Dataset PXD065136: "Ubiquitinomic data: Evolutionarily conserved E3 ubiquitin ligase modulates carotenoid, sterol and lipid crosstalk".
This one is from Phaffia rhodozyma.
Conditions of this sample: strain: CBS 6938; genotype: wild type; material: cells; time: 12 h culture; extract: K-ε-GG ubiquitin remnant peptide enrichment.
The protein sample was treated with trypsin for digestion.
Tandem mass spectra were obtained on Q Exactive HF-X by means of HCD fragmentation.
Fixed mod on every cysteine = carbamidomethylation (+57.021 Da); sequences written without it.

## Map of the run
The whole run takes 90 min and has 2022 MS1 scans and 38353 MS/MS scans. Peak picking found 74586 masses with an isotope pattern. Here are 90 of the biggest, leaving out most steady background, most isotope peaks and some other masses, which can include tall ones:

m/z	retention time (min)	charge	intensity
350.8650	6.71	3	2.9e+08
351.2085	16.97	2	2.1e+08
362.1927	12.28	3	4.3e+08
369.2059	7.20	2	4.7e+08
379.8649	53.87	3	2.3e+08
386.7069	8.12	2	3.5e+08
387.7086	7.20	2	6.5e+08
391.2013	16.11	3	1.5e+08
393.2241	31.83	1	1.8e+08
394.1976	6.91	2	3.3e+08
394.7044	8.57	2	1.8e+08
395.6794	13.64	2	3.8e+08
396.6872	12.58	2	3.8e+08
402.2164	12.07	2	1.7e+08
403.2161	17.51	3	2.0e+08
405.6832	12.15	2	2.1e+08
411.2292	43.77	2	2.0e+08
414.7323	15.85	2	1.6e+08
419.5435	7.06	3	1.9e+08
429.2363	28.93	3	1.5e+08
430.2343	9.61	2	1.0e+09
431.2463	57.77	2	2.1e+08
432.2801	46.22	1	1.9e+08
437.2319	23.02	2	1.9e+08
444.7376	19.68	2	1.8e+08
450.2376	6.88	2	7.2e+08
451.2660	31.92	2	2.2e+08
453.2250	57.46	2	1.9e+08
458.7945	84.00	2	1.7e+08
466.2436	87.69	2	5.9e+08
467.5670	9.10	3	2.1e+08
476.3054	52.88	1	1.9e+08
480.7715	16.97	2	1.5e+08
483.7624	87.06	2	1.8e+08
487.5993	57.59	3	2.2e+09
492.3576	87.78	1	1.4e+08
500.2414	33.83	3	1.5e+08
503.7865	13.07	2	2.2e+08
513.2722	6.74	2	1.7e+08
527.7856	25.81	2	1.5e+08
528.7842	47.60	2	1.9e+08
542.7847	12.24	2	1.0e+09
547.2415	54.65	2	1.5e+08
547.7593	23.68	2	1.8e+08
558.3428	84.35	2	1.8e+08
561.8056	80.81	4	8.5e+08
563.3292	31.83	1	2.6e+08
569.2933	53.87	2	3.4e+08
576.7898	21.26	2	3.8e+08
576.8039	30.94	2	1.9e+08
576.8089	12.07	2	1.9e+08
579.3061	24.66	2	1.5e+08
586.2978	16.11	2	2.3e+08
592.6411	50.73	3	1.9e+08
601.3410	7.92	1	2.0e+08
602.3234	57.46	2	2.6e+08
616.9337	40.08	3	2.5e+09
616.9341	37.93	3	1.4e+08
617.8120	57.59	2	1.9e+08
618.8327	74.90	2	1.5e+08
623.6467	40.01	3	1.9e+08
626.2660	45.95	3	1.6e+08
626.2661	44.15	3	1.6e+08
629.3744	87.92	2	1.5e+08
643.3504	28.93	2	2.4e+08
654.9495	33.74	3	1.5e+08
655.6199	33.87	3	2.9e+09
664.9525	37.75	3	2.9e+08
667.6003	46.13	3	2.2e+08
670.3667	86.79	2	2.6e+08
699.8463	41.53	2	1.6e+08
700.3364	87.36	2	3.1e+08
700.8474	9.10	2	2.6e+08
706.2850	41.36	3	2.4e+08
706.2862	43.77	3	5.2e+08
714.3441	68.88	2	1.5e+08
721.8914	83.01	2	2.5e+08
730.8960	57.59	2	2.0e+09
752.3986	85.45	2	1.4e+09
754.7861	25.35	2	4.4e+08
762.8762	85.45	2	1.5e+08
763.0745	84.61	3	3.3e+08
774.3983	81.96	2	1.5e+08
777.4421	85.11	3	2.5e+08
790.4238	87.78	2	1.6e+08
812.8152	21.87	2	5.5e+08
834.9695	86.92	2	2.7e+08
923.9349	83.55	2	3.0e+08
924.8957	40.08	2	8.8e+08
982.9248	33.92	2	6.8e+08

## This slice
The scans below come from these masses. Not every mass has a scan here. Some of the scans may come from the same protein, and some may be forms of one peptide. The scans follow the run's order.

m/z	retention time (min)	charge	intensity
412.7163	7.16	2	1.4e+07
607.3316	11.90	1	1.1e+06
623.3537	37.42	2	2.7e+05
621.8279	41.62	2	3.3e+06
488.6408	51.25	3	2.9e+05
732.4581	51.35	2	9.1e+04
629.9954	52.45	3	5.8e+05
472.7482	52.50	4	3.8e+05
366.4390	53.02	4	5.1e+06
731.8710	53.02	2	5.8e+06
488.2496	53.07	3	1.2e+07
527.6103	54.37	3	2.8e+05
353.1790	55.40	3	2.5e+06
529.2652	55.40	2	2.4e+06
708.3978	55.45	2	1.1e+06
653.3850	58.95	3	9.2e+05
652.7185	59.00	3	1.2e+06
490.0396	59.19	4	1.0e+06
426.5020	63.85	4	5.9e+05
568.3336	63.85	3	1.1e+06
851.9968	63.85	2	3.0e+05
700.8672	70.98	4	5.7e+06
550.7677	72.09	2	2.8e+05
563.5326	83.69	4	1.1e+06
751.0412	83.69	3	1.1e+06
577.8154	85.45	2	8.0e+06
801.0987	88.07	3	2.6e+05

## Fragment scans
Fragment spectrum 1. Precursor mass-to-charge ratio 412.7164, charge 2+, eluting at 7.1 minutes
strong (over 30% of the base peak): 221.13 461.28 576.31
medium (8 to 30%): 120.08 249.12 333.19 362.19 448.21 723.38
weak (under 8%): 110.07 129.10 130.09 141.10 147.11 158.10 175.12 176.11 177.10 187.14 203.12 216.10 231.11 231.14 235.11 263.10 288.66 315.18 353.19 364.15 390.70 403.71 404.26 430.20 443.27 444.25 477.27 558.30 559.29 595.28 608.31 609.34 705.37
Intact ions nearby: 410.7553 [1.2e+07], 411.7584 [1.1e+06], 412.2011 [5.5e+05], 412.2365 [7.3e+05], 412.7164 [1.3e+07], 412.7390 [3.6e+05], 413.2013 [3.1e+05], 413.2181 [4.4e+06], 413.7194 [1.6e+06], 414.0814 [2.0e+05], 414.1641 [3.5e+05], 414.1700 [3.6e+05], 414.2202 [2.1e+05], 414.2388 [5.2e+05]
What each peak is: 147.11: y(1), 404.26: y(3), 461.28: y(4), 231.14: y(4)^2, 576.31: y(5), 288.66: y(5)^2, 723.38: y(6), 362.19: y(6)^2, 249.12: b(2), 364.15: b(3), 129.10: y(1)-18, 130.09: y(1)-17, 443.27: y(4)-18, 444.25: y(4)-17, 558.30: y(5)-18, 559.29: y(5)-17, 705.37: y(6)-18, 353.19: y(6)-18^2, 231.11: b(2)-18, 221.13: a(2), 403.71: parent-18^2, 235.11: internal FD-28, 263.10: internal FD, 315.18: internal GTR, 430.20: internal DGTR, 120.08: immonium F
Potential peptides:
1) TFDGTRK: confident
From: malate synthase (A0A0F7SWV3, Phaffia rhodozyma)

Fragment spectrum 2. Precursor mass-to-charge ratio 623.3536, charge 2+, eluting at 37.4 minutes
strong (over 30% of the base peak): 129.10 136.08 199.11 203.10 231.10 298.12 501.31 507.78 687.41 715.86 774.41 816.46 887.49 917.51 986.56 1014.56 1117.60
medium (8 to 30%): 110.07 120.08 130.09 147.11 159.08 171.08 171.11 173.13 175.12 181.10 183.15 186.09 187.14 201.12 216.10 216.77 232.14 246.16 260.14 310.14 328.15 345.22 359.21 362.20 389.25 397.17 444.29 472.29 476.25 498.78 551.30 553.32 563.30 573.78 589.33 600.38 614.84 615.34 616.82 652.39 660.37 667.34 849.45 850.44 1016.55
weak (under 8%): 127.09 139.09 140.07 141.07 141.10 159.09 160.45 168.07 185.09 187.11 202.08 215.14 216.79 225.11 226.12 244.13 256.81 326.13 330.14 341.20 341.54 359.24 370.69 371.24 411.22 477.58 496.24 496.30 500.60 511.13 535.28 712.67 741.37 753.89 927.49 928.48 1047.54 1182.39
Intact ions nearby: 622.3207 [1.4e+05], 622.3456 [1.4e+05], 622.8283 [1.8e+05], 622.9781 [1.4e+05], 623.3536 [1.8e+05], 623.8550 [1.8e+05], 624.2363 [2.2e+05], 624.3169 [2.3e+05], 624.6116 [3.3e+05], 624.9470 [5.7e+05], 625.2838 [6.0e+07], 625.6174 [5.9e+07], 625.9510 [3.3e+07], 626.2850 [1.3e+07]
What each peak is: 147.11: y(1), 362.20: y(4), 476.25: y(5), 589.33: y(6), 660.37: y(7), 774.41: y(8), 887.49: y(9), 986.56: y(10), 1117.60: y(11), 260.14: b(2), 359.21: b(3), 472.29: b(4), 129.10: y(1)-18, 130.09: y(1)-17, 201.12: y(2)-17, 341.20: b(3)-18, 614.84: parent-17^2
Potential peptides:
1) KMVINALNSGAK: confident
From: malate synthase (A0A0F7SWV3, Phaffia rhodozyma)
Likely interfering peptide: TEPTESVGVVAR (2+), giving 175.12: y(1), 231.10: b(2), 246.16: y(2), 328.15: b(3), 345.22: y(3), 444.29: y(4), 501.31: y(5), 600.38: y(6), 687.41: y(7), 816.46: y(8), 917.51: y(9), 1014.56: y(10)

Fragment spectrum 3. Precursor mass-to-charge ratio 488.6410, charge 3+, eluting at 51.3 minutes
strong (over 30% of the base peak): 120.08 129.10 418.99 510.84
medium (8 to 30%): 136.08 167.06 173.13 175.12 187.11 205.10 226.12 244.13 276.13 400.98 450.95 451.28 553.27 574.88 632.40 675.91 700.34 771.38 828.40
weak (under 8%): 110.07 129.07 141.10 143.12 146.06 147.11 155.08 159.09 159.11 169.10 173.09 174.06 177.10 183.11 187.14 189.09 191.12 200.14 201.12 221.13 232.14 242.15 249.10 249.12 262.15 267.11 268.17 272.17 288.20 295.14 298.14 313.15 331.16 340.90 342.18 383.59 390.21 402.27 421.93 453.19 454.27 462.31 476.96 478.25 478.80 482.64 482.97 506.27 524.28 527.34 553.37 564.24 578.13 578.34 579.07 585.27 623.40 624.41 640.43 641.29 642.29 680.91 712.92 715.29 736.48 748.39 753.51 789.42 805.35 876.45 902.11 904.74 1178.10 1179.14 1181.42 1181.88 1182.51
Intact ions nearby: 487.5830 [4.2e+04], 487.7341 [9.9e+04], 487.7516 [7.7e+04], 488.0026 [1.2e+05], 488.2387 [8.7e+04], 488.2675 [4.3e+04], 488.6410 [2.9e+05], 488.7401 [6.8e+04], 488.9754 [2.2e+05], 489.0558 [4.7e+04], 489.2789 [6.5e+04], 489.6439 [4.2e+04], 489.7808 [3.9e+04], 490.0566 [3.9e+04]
What each peak is: 175.12: y(1), 272.17: y(2), 527.34: y(4), 640.43: y(5), 753.51: y(6), 462.31: y(8)^2, 510.84: y(9)^2, 574.88: y(10)^2, 383.59: y(10)^3, 632.40: y(11)^2, 421.93: y(11)^3, 675.91: y(12)^2, 450.95: y(12)^3, 201.12: b(2), 623.40: y(5)-17, 736.48: y(6)-17, 183.11: b(2)-18, 298.14: b(3)-18, 262.15: b(5)-18^2, 173.13: a(2), 482.64: parent-18^3, 268.17: internal PAV, 313.15: internal SDK-18, 331.16: internal SDK, 451.28: y(12)^3 isotope, 482.97: parent-18^3 isotope
Potential peptides:
1) LSDKPAVLLVRPR: confident
From: malate synthase (A0A0F7SWV3, Phaffia rhodozyma)
Likely interfering peptide: FGAFYQSR (2+), giving 205.10: b(2), 276.13: b(3), 390.21: y(3), 553.27: y(4), 700.34: y(5), 771.38: y(6), 828.40: y(7)

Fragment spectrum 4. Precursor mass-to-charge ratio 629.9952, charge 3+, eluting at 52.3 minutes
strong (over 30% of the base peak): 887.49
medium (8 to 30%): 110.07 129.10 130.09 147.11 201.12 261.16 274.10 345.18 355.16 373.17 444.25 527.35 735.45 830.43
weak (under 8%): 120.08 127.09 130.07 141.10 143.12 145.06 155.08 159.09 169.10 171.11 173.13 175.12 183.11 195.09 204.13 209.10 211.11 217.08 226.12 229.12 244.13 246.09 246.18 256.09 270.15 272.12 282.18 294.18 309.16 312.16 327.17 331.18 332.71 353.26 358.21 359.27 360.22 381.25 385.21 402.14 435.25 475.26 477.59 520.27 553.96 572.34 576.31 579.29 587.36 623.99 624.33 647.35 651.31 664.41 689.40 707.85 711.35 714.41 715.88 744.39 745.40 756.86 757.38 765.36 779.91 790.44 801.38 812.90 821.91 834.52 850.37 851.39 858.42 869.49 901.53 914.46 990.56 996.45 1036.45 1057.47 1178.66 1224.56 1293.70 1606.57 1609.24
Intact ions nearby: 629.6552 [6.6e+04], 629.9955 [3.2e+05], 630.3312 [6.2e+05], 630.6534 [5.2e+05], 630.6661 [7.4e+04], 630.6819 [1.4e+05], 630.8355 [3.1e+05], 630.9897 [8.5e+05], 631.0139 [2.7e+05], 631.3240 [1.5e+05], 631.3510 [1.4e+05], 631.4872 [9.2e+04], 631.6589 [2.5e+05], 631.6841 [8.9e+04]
What each peak is: 147.11: y(1), 246.18: y(2), 359.27: y(3), 527.35: y(5), 664.41: y(6), 332.71: y(6)^2, 735.45: y(7), 834.52: y(8), 1293.70: y(12), 647.35: y(12)^2, 715.88: y(13)^2, 744.39: y(14)^2, 779.91: y(15)^2, 520.27: y(15)^3, 830.43: y(16)^2, 553.96: y(16)^3, 229.12: b(2), 1224.56: b(12), 765.36: b(15)^2, 821.91: b(16)^2, 129.10: y(1)-18, 130.09: y(1)-17, 211.11: b(2)-18, 312.16: b(3)-18, 850.37: b(9)-18, 1036.45: b(10)-18, 812.90: b(16)-18^2, 201.12: a(2), 623.99: parent-18^3, 256.09: internal DGT-18, 274.10: internal DGT, 282.18: internal PAL, 381.25: internal PALV, 110.07: immonium H, 159.09: immonium W, 624.33: parent-18^3 isotope
Potential peptides:
1) EVTAGHDGTWVAHPALVK: confident
From: malate synthase (A0A0F7SWV3, Phaffia rhodozyma)

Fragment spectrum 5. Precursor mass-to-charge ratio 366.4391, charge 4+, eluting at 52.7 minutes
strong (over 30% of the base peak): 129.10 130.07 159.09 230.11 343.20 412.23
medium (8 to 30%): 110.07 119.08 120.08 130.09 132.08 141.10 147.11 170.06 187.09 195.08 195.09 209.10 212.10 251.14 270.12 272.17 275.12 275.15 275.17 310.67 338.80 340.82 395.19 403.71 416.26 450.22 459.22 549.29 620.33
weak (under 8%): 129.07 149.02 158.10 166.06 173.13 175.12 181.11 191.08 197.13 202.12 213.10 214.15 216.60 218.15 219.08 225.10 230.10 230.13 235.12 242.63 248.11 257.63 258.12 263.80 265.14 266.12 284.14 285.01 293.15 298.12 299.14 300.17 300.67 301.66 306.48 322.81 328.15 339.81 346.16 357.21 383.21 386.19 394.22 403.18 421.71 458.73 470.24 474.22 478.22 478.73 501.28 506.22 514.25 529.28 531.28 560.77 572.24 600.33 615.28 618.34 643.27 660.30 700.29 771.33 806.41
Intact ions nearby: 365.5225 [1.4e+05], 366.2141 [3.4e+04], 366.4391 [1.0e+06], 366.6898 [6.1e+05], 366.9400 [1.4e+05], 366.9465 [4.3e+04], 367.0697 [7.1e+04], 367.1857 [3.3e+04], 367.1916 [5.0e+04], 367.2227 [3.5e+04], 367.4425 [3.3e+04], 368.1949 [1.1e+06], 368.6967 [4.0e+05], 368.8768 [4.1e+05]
What each peak is: 147.11: y(1), 218.15: y(2), 275.17: y(3), 412.23: y(4), 549.29: y(5), 275.15: y(5)^2, 620.33: y(6), 310.67: y(6)^2, 806.41: y(7), 403.71: y(7)^2, 560.77: y(9)^2, 230.11: b(2), 343.20: b(3), 529.28: b(4), 129.10: y(1)-18, 130.09: y(1)-17, 394.22: y(4)-18, 395.19: y(7)-17^2, 459.22: y(8)-17^2, 212.10: b(2)-18, 202.12: a(2), 501.28: a(4), 129.07: internal GA, 181.11: internal AH-28, 195.09: internal HG, 209.10: internal AH, 230.13: internal WA-28, 258.12: internal WA, 266.12: internal HGA, 272.17: internal LW-28, 275.12: internal HH, 300.17: internal LW, 346.16: internal AHH, 403.18: internal AHHG, 110.07: immonium H, 159.09: immonium W
Potential peptides:
1) TQLWQWAHHGAK: confident
From: malate synthase (A0A0F7SWV3, Phaffia rhodozyma)

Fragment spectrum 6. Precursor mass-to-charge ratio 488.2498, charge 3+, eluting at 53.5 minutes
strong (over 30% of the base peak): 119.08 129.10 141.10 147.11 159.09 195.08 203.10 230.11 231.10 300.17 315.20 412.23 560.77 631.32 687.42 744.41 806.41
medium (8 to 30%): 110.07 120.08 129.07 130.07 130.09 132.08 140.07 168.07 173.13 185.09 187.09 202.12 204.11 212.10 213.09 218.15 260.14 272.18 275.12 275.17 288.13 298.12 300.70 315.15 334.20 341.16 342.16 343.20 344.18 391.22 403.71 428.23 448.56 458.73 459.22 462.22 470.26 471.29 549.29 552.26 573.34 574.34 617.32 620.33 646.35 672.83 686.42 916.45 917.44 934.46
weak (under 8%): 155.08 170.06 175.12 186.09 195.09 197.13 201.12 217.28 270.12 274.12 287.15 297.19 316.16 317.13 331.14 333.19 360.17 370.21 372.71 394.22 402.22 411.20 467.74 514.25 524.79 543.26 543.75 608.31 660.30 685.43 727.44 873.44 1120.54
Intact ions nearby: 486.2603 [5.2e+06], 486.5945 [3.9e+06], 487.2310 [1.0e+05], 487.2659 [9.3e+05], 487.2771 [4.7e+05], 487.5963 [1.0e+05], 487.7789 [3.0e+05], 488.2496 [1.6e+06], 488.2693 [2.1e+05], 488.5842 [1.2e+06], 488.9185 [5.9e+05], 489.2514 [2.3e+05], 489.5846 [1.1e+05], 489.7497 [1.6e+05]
The same neutral mass as scan 5, in a different charge state. Shared peaks include scan 5's y(2), y(3), y(4), y(5), y(6), y(7), y(7)^2 and y(9)^2.
What each peak is: 147.11: y(1), 218.15: y(2), 275.17: y(3), 412.23: y(4), 549.29: y(5), 620.33: y(6), 806.41: y(7), 403.71: y(7)^2, 934.46: y(8), 467.74: y(8)^2, 1120.54: y(9), 560.77: y(9)^2, 617.32: y(10)^2, 230.11: b(2), 343.20: b(3), 129.10: y(1)-18, 130.09: y(1)-17, 201.12: y(2)-17, 394.22: y(4)-18, 917.44: y(8)-17, 459.22: y(8)-17^2, 552.26: y(9)-17^2, 672.83: y(11)-17^2, 212.10: b(2)-18, 213.09: b(2)-17, 202.12: a(2), 315.20: a(3), 428.23: internal QLW, 110.07: immonium H, 159.09: immonium W
Potential peptides:
1) TQLWQWAHHGAK: confident
From: malate synthase (A0A0F7SWV3, Phaffia rhodozyma)

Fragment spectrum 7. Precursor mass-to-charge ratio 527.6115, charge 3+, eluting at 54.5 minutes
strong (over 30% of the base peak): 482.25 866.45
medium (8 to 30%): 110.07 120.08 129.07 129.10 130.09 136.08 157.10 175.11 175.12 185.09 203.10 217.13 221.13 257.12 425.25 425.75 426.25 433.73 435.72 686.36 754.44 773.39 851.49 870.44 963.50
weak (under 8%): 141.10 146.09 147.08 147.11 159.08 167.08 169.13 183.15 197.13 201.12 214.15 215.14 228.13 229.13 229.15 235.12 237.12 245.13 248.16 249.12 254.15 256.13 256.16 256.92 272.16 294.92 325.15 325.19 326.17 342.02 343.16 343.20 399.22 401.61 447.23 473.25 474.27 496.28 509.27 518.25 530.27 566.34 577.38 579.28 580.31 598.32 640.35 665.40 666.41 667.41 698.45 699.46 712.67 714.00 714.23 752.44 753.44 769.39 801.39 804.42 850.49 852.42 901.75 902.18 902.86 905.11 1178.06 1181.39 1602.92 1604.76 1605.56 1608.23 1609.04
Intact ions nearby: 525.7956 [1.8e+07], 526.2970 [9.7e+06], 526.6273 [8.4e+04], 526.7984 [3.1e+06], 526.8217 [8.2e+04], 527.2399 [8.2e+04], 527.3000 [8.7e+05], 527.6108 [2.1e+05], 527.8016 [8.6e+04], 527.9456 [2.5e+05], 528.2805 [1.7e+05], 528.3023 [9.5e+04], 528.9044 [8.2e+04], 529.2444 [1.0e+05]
What each peak is: 175.12: y(1), 640.35: y(5), 769.39: y(6), 866.45: y(7), 433.73: y(7)^2, 963.50: y(8), 482.25: y(8)^2, 129.07: b(2), 257.12: b(3), 473.25: y(8)-18^2, 229.13: a(3), 325.19: internal QLT-18, 343.20: internal QLT, 110.07: immonium H, 120.08: immonium F
Potential peptides:
1) GAQLTFPPETQHVR: confident
From: malate synthase (A0A0F7SWV3, Phaffia rhodozyma)

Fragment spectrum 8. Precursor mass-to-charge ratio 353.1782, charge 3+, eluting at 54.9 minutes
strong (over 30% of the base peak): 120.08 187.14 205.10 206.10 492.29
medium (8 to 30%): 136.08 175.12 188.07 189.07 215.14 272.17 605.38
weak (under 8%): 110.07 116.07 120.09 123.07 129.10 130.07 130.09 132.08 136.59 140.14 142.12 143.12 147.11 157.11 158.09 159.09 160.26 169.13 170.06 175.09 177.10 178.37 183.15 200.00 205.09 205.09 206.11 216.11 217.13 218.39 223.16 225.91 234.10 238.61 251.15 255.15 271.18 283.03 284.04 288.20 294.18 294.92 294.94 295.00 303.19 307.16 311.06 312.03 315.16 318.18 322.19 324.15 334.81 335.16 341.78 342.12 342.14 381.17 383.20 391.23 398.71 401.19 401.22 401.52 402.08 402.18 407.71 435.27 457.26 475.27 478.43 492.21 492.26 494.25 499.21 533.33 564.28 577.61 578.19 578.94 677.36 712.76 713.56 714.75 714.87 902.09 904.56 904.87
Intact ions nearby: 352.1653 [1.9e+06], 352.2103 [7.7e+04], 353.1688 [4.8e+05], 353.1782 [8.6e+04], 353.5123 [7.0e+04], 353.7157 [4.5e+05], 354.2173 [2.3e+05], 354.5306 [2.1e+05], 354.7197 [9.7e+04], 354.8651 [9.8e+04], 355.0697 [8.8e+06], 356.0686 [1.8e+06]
What each peak is: 175.12: y(1), 272.17: y(2), 136.59: y(2)^2, 401.22: y(3), 564.28: y(4), 677.36: y(5), 407.71: y(6)^2, 381.17: b(3), 494.25: b(4), 157.11: y(1)-18, 158.09: y(1)-17, 255.15: y(2)-17, 383.20: y(3)-18, 398.71: y(6)-18^2, 216.11: a(2), 110.07: immonium H, 136.08: immonium Y, 159.09: immonium W
Potential peptides:
1) GWHLYEPR: fairly confident
From: malate synthase (A0A0F7SWV3, Phaffia rhodozyma)

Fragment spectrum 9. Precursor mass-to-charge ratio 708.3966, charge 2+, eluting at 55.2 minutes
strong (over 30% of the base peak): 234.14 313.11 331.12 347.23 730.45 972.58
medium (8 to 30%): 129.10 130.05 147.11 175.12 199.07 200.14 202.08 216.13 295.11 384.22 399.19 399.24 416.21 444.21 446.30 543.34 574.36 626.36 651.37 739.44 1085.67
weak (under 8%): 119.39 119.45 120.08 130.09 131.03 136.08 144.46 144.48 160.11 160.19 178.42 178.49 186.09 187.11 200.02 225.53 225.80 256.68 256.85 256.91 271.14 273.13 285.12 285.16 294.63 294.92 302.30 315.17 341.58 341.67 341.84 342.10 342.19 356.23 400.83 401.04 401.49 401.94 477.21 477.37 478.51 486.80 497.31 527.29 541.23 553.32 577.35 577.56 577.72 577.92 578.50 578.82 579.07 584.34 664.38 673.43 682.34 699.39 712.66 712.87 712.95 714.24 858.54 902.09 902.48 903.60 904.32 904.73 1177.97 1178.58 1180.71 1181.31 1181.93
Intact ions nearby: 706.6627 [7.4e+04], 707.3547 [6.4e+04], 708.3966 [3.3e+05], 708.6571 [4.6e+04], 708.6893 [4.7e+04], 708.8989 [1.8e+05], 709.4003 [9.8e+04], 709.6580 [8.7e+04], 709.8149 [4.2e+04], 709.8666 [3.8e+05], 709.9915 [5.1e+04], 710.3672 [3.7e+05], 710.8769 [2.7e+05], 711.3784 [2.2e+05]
What each peak is: 147.11: y(1), 234.14: y(2), 347.23: y(3), 446.30: y(4), 574.36: y(5), 673.43: y(6), 730.45: y(7), 972.58: y(8), 486.80: y(8)^2, 1085.67: y(9), 543.34: y(9)^2, 130.05: b(1), 331.12: b(3), 444.21: b(4), 129.10: y(1)-18, 130.09: y(1)-17, 216.13: y(2)-18, 199.07: b(2)-18, 313.11: b(3)-18, 416.21: a(4), 699.39: parent-18^2, 202.08: internal SN, 285.16: internal GVQ, 315.17: internal SNI, 356.23: internal IK(gg), 384.22: internal GVQV, 399.24: internal K(gg)GV, 527.29: internal NIK(gg)G
Potential peptides:
1) (ac)-SSNIK(gg)GVQVLSK: confident
From: malate synthase (A0A0F7SWV3, Phaffia rhodozyma)

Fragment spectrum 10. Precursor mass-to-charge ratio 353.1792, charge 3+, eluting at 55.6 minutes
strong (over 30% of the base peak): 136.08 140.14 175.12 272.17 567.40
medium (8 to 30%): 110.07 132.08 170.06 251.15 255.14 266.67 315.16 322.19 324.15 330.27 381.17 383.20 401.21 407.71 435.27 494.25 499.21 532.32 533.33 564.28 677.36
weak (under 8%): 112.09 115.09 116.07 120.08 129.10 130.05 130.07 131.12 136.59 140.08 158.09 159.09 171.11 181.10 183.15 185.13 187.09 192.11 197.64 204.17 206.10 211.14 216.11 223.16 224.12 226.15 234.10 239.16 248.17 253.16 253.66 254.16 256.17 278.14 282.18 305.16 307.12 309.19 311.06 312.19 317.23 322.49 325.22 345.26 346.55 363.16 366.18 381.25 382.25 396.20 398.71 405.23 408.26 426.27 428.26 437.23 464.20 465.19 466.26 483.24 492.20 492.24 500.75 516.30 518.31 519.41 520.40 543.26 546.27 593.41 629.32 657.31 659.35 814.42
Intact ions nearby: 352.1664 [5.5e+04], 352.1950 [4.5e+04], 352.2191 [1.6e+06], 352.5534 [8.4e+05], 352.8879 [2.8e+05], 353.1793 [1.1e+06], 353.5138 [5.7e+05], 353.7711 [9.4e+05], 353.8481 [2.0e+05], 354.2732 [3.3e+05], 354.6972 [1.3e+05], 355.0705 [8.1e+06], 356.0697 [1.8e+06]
Same precursor as scan 8. The peaks in common include that scan's b(4), y(1), y(2), y(2)^2, y(3), y(4), y(5) and y(6)^2.
What each peak is: 175.12: y(1), 272.17: y(2), 136.59: y(2)^2, 401.21: y(3), 564.28: y(4), 677.36: y(5), 814.42: y(6), 407.71: y(6)^2, 500.75: y(7)^2, 381.17: b(3), 494.25: b(4), 657.31: b(5), 158.09: y(1)-17, 254.16: y(2)-18, 255.14: y(2)-17, 383.20: y(3)-18, 192.11: y(3)-18^2, 546.27: y(4)-18, 659.35: y(5)-18, 398.71: y(6)-18^2, 492.24: y(7)-17^2, 363.16: b(3)-18, 216.11: a(2), 466.26: a(4), 629.32: a(5), 223.16: internal HL-28, 251.15: internal HL, 324.15: internal WH, 437.23: internal WHL, 543.26: internal HLYE, 110.07: immonium H, 112.09: immonium R-17, 136.08: immonium Y, 159.09: immonium W
Potential peptides:
1) GWHLYEPR: confident
From: malate synthase (A0A0F7SWV3, Phaffia rhodozyma)

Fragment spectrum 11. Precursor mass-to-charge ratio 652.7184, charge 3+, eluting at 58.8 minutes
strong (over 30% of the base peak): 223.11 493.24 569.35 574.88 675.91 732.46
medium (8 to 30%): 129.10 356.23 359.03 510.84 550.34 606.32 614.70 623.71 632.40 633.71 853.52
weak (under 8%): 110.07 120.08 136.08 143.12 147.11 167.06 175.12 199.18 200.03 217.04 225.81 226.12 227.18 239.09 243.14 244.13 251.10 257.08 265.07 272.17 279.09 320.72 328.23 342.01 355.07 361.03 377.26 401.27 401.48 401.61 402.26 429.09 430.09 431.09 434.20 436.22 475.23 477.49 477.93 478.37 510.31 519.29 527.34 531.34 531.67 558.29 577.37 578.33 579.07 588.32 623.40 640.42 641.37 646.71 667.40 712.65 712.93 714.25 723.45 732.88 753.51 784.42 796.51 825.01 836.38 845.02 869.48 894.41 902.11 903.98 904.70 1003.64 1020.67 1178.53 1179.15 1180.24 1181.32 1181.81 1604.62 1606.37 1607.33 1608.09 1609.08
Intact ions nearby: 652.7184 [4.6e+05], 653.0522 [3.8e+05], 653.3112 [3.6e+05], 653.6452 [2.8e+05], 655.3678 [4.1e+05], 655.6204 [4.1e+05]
Relative to scan 3, the neutral mass is about 492.23 Da heavier. The peaks in common include that scan's y(2), y(4), y(5), y(6), y(9)^2, y(10)^2, y(11)^2 and y(12)^2.
What each peak is: 175.12: y(1), 272.17: y(2), 527.34: y(4), 640.42: y(5), 320.72: y(5)^2, 753.51: y(6), 377.26: y(6)^2, 1020.67: y(9), 510.84: y(9)^2, 574.88: y(10)^2, 632.40: y(11)^2, 675.91: y(12)^2, 732.46: y(13)^2, 853.52: y(14)^2, 569.35: y(14)^3, 623.71: y(15)^3, 251.10: b(2), 493.24: b(3), 606.32: b(4), 510.31: y(4)-17, 623.40: y(5)-17, 1003.64: y(9)-17, 667.40: y(12)-17^2, 723.45: y(13)-18^2, 845.02: y(14)-17^2, 475.23: b(3)-18, 588.32: b(4)-18, 223.11: a(2), 578.33: a(4), 646.71: parent-18^3, 199.18: internal LL-28, 227.18: internal LL, 244.13: internal DK, 328.23: internal K(gg)L-28, 356.23: internal K(gg)L, 519.29: internal YK(gg)L, 558.29: internal K(gg)LSD, 136.08: immonium Y
Potential peptides:
1) SYK(gg)LSDKPAVLLVRPR: confident
From: malate synthase (A0A0F7SWV3, Phaffia rhodozyma)

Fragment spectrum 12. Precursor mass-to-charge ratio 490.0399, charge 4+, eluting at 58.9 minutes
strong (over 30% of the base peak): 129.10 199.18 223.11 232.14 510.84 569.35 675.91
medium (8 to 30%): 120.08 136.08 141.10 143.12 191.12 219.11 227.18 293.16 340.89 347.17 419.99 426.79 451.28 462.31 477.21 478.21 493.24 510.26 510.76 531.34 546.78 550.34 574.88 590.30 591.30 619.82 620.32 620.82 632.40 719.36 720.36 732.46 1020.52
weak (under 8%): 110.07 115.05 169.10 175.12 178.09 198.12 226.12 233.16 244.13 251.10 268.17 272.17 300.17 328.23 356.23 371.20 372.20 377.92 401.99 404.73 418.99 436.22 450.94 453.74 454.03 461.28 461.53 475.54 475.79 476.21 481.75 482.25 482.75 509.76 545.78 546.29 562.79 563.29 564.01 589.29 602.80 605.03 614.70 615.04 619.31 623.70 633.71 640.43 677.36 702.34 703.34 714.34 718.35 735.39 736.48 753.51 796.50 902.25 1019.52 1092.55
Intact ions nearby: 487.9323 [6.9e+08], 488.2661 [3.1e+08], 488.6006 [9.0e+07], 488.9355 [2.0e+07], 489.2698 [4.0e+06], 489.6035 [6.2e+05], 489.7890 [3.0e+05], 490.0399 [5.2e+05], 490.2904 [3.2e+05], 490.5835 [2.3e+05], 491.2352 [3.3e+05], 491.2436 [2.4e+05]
What each peak is: 175.12: y(1), 272.17: y(2), 640.43: y(5), 753.51: y(6), 426.79: y(7)^2, 462.31: y(8)^2, 510.84: y(9)^2, 340.89: y(9)^3, 574.88: y(10)^2, 632.40: y(11)^2, 675.91: y(12)^2, 450.94: y(12)^3, 732.46: y(13)^2, 569.35: y(14)^3, 623.70: y(15)^3, 251.10: b(2), 493.24: b(3), 736.48: y(6)-17, 476.21: b(3)-17, 589.29: b(4)-17, 223.11: a(2), 268.17: internal PAV, 136.08: immonium Y, 451.28: y(12)^3 isotope, 590.30: b(4)-17 isotope
Potential peptides:
1) SYK(gg)LSDKPAVLLVRPR at M+1: confident
From: malate synthase (A0A0F7SWV3, Phaffia rhodozyma)

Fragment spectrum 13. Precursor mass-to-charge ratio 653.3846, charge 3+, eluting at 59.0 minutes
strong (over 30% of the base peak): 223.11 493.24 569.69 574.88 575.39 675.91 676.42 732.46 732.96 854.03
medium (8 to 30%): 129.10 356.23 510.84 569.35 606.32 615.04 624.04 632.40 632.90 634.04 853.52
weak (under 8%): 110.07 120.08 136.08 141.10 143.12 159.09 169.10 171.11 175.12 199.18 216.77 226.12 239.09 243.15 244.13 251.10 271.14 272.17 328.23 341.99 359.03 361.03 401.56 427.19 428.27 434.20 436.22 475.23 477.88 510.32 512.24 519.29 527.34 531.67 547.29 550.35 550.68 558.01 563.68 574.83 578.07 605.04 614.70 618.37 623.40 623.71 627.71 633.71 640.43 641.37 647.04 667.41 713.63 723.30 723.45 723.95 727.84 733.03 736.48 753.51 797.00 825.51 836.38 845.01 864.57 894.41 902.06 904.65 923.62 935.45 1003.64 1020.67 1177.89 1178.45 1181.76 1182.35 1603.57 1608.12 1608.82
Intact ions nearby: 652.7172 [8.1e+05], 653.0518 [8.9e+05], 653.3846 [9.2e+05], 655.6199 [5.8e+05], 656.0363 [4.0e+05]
What each peak is: 175.12: y(1), 272.17: y(2), 428.27: y(3), 527.34: y(4), 640.43: y(5), 753.51: y(6), 923.62: y(8), 1020.67: y(9), 510.84: y(9)^2, 574.88: y(10)^2, 632.40: y(11)^2, 675.91: y(12)^2, 732.46: y(13)^2, 853.52: y(14)^2, 569.35: y(14)^3, 623.71: y(15)^3, 251.10: b(2), 493.24: b(3), 606.32: b(4), 510.32: y(4)-17, 623.40: y(5)-17, 736.48: y(6)-17, 1003.64: y(9)-17, 667.41: y(12)-17^2, 723.45: y(13)-18^2, 723.95: y(13)-17^2, 845.01: y(14)-17^2, 475.23: b(3)-18, 223.11: a(2), 647.04: parent-17^3, 519.29: internal YK(gg)L, 136.08: immonium Y, 569.69: y(14)^3 isotope, 575.39: y(10)^2 isotope, 624.04: y(15)^3 isotope, 632.90: y(11)^2 isotope, 676.42: y(12)^2 isotope, 732.96: y(13)^2 isotope, 854.03: y(14)^2 isotope
Potential peptides:
1) SYK(gg)LSDKPAVLLVRPR at M+2: confident
From: malate synthase (A0A0F7SWV3, Phaffia rhodozyma)

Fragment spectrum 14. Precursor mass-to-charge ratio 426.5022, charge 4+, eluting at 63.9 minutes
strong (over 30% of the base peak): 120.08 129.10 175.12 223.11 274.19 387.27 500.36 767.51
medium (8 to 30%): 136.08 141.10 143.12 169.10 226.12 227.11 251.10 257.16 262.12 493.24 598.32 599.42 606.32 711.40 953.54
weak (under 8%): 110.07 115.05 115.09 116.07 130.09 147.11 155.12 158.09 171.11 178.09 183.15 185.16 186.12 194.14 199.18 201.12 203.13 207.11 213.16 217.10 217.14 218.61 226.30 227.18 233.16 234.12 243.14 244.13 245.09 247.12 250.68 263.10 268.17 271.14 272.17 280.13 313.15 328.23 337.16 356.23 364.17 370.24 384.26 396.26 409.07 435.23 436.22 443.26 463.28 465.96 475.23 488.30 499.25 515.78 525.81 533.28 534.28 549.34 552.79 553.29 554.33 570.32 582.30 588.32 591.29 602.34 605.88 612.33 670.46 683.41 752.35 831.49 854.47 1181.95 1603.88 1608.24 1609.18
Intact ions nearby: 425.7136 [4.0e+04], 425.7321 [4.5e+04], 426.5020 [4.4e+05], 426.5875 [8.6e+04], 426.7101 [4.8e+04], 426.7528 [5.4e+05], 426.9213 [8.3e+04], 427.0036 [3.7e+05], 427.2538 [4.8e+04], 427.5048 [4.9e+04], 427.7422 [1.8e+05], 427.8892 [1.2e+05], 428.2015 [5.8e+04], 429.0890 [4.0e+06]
Against scan 11, this peptide measures about 253.15 Da lighter. Recurring here: scan 11's b(2), b(3), b(4) and y(1). Moved by the same mass, divided by the ion's charge: scan 11's y(4) to 274.19 (y(2) here), y(5) to 387.27 (y(3) here), y(5)^2 to 194.14 (y(3)^2 here), y(6) to 500.36 (y(4) here), y(6)^2 to 250.68 (y(4)^2 here).
What each peak is: 175.12: y(1), 274.19: y(2), 387.27: y(3), 194.14: y(3)^2, 500.36: y(4), 250.68: y(4)^2, 599.42: y(5), 670.46: y(6), 767.51: y(7), 384.26: y(7)^2, 549.34: y(10)^2, 605.88: y(11)^2, 251.10: b(2), 493.24: b(3), 247.12: b(3)^2, 606.32: b(4), 552.79: b(9)^2, 158.09: y(1)-17, 257.16: y(2)-17, 370.24: y(3)-17, 475.23: b(3)-18, 223.11: a(2), 141.10: internal PA-28, 143.12: internal AV-28, 169.10: internal PA, 171.11: internal AV, 185.16: internal VL-28, 199.18: internal LL-28, 201.12: internal LS, 213.16: internal VL, 227.18: internal LL, 244.13: internal DK, 268.17: internal PAV, 328.23: internal K(gg)L-28, 356.23: internal K(gg)L, 396.26: internal KPAV, 443.26: internal K(gg)LS, 136.08: immonium Y, 553.29: b(9)^2 isotope
Potential peptides:
1) SYK(gg)LSDKPAVLLVR: confident
From: malate synthase (A0A0F7SWV3, Phaffia rhodozyma)

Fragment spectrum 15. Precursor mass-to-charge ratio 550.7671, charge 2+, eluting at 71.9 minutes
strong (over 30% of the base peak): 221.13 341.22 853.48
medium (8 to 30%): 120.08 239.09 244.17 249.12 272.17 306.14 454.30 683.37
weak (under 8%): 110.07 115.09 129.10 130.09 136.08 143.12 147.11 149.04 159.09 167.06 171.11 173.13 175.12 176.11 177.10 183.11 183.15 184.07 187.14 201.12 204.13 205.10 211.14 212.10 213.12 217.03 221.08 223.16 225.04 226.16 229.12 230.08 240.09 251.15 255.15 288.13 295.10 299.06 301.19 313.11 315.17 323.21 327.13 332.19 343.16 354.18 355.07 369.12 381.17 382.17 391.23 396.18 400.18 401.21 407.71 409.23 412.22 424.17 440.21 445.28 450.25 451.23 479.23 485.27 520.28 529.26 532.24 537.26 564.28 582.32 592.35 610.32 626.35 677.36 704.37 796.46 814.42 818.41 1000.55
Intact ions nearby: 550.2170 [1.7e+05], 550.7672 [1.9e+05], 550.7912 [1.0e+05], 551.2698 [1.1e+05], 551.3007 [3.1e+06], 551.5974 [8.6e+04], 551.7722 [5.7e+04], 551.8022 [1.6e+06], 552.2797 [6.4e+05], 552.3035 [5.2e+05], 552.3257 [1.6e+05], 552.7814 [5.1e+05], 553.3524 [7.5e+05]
What each peak is: 175.12: y(1), 272.17: y(2), 401.21: y(3), 564.28: y(4), 677.36: y(5), 814.42: y(6), 407.71: y(6)^2, 424.17: b(3), 537.26: b(4), 255.15: y(2)-17, 396.18: a(3), 110.07: immonium H, 136.08: immonium Y, 159.09: immonium W
Potential peptides:
1) (carb)-GWHLYEPR: doubtful
From: malate synthase (A0A0F7SWV3, Phaffia rhodozyma), if the peptide is right

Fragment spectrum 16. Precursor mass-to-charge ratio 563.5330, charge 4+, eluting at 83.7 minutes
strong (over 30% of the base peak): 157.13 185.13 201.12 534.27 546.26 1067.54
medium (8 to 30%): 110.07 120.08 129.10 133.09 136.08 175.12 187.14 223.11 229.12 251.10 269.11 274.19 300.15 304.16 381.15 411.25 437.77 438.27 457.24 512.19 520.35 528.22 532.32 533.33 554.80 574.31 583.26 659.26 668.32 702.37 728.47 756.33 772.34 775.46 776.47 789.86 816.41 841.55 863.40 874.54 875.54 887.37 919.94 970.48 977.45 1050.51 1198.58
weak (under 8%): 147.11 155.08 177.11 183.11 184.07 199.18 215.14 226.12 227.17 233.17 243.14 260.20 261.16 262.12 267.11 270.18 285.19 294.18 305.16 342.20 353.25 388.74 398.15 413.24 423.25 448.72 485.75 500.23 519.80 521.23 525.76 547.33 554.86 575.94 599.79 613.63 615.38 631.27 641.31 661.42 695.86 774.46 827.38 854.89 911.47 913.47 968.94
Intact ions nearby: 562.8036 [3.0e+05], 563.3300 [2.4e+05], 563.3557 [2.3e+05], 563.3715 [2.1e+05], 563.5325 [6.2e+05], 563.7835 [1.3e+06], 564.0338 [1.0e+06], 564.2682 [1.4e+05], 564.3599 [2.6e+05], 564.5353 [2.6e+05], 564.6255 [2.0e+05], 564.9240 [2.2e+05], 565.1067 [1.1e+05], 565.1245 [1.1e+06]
What each peak is: 175.12: y(1), 274.19: y(2), 411.25: y(3), 574.31: y(4), 702.37: y(5), 816.41: y(6), 913.47: y(7), 457.24: y(7)^2, 305.16: y(7)^3, 970.48: y(8), 485.75: y(8)^2, 1067.54: y(9), 534.27: y(9)^2, 1198.58: y(10), 599.79: y(10)^2, 668.32: y(11)^2, 789.86: y(13)^2, 863.40: y(14)^2, 575.94: y(14)^3, 919.94: y(15)^2, 613.63: y(15)^3, 977.45: y(16)^2, 185.13: b(2), 413.24: b(4), 448.72: y(7)-17^2, 1050.51: y(9)-17, 525.76: y(9)-17^2, 854.89: y(14)-17^2, 968.94: y(16)-17^2, 157.13: a(2), 155.08: internal PG, 201.12: internal LD-28, 229.12: internal LD, 233.17: internal IF-28, 261.16: internal IF, 262.12: internal FN, 267.11: internal EH, 269.11: internal HM, 300.15: internal ALD, 342.20: internal LDI, 381.15: internal NEH, 398.15: internal EHM, 512.19: internal NEHM, 528.22: internal FNEH, 110.07: immonium H, 120.08: immonium F, 136.08: immonium Y
Potential peptides:
1) IALDIFNEHMPGPNQYHVR: confident
From: malate synthase (A0A0F7SWV3, Phaffia rhodozyma)

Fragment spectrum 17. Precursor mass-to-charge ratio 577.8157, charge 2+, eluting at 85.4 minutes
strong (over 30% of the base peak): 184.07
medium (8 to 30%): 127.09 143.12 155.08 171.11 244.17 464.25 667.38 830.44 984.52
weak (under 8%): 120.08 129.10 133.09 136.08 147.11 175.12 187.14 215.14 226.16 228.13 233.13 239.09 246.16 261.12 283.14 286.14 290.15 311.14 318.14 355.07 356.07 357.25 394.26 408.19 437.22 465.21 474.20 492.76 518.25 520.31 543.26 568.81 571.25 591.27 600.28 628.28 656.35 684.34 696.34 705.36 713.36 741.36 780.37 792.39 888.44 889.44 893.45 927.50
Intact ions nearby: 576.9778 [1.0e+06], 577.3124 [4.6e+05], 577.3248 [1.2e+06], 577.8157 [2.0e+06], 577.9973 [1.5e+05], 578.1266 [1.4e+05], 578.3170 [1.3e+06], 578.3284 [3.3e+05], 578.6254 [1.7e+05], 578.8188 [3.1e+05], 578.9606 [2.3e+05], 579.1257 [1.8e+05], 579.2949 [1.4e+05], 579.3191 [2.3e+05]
What each peak is: 147.11: y(1), 244.17: y(2), 357.25: y(3), 520.31: y(4), 667.38: y(5), 830.44: y(6), 927.50: y(7), 464.25: y(7)^2, 984.52: y(8), 492.76: y(8)^2, 171.11: b(2), 228.13: b(3), 129.10: y(1)-18, 226.16: y(2)-18, 780.37: b(7)-18, 893.45: b(8)-18, 143.12: a(2), 568.81: parent-18^2, 127.09: internal GP-28, 155.08: internal GP, 233.13: internal PY-28, 261.12: internal PY, 283.14: internal YF-28, 311.14: internal YF, 318.14: internal GPY, 408.19: internal PYF, 465.21: internal GPYF, 474.20: internal YFY, 571.25: internal PYFY, 684.34: internal PYFYL, 120.08: immonium F, 136.08: immonium Y
Potential peptides:
1) GLGPYFYLPK: confident
From: malate synthase (A0A0F7SWV3, Phaffia rhodozyma)

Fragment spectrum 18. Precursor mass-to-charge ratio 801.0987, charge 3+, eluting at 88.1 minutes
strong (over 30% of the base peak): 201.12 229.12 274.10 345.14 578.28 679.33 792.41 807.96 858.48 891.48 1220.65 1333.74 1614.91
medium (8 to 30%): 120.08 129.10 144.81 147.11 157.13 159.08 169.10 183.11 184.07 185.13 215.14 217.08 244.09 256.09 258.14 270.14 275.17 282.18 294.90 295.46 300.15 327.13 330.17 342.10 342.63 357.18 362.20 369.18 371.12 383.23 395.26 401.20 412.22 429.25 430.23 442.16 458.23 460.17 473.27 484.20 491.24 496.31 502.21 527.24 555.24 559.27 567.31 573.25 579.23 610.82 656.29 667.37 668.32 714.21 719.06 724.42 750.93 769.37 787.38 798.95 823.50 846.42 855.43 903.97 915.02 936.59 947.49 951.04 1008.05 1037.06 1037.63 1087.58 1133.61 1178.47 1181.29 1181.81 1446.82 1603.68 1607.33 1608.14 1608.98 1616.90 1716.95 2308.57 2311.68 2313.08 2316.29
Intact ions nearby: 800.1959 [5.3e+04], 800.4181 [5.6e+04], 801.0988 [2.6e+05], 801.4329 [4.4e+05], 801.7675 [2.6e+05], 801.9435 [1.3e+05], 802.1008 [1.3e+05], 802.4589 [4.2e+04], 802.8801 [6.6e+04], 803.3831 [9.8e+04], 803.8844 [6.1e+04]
What each peak is: 147.11: y(1), 275.17: y(2), 362.20: y(3), 491.24: y(4), 578.28: y(5), 679.33: y(6), 792.41: y(7), 891.48: y(8), 1133.61: y(9), 567.31: y(9)^2, 1220.65: y(10), 610.82: y(10)^2, 1333.74: y(11), 667.37: y(11)^2, 1446.82: y(12), 1614.91: y(14), 807.96: y(14)^2, 858.48: y(15)^2, 915.02: y(16)^2, 1008.05: y(18)^2, 229.12: b(2), 330.17: b(3), 502.21: b(5), 573.25: b(6), 787.38: b(8), 129.10: y(1)-18, 258.14: y(2)-17, 798.95: y(14)-18^2, 369.18: b(4)-18, 484.20: b(5)-18, 555.24: b(6)-18, 668.32: b(7)-18, 769.37: b(8)-18, 201.12: a(2), 157.13: internal AI-28, 159.08: internal TG, 169.10: internal PA, 185.13: internal AI, 215.14: internal IT, 217.08: internal DT, 244.09: internal GDA, 256.09: internal DTG-18, 270.14: internal TPA, 274.10: internal DTG, 282.18: internal PAL, 300.15: internal DAI, 327.13: internal ESQ-18, 345.14: internal ESQ, 357.18: internal GDAI, 383.23: internal AITP, 395.26: internal PALL, 401.20: internal DAIT, 429.25: internal SK(gg)V
Potential peptides:
1) LDTGDAITPALLSK(gg)VLTSESQK: confident
From: malate synthase (A0A0F7SWV3, Phaffia rhodozyma)

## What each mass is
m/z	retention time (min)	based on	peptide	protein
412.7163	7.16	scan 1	TFDGTRK	malate synthase (A0A0F7SWV3)
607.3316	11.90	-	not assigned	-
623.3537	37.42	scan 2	KMVINALNSGAK	malate synthase (A0A0F7SWV3)
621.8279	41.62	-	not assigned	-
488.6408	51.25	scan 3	LSDKPAVLLVRPR	malate synthase (A0A0F7SWV3)
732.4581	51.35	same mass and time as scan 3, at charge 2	LSDKPAVLLVRPR	malate synthase (A0A0F7SWV3)
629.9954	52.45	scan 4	EVTAGHDGTWVAHPALVK	malate synthase (A0A0F7SWV3)
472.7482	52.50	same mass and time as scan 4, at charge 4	EVTAGHDGTWVAHPALVK	malate synthase (A0A0F7SWV3)
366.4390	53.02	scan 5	TQLWQWAHHGAK	malate synthase (A0A0F7SWV3)
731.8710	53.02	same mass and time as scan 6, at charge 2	TQLWQWAHHGAK	malate synthase (A0A0F7SWV3)
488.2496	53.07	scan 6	TQLWQWAHHGAK	malate synthase (A0A0F7SWV3)
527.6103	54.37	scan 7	GAQLTFPPETQHVR	malate synthase (A0A0F7SWV3)
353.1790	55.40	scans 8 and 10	GWHLYEPR	malate synthase (A0A0F7SWV3)
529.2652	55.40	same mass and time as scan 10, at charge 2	GWHLYEPR	malate synthase (A0A0F7SWV3)
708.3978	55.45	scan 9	(ac)-SSNIK(gg)GVQVLSK	malate synthase (A0A0F7SWV3)
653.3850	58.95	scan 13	SYK(gg)LSDKPAVLLVRPR at M+2	malate synthase (A0A0F7SWV3)
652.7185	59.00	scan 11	SYK(gg)LSDKPAVLLVRPR	malate synthase (A0A0F7SWV3)
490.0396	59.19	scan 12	SYK(gg)LSDKPAVLLVRPR at M+1	malate synthase (A0A0F7SWV3)
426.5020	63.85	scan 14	SYK(gg)LSDKPAVLLVR	malate synthase (A0A0F7SWV3)
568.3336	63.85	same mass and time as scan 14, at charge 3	SYK(gg)LSDKPAVLLVR	malate synthase (A0A0F7SWV3)
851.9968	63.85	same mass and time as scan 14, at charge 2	SYK(gg)LSDKPAVLLVR	malate synthase (A0A0F7SWV3)
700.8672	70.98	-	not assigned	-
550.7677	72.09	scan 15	(carb)-GWHLYEPR (only a guess)	malate synthase (A0A0F7SWV3), if the peptide is right
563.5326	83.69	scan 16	IALDIFNEHMPGPNQYHVR	malate synthase (A0A0F7SWV3)
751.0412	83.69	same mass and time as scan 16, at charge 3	IALDIFNEHMPGPNQYHVR	malate synthase (A0A0F7SWV3)
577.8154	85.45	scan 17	GLGPYFYLPK	malate synthase (A0A0F7SWV3)
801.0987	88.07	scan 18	LDTGDAITPALLSK(gg)VLTSESQK	malate synthase (A0A0F7SWV3)

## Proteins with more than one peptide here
- Scans 1, 2, 3, 4, 5, 6, 7, 8, 9, 10, 11, 12, 13, 14, 16, 17 and 18: 13 peptides of malate synthase (A0A0F7SWV3, Phaffia rhodozyma). These scans cover residues 274-285, 308-314, 330-343, 371-382, 422-445, 475-484, 626-662 and 725-758 of its 809 residues. Scan 15 may belong here too.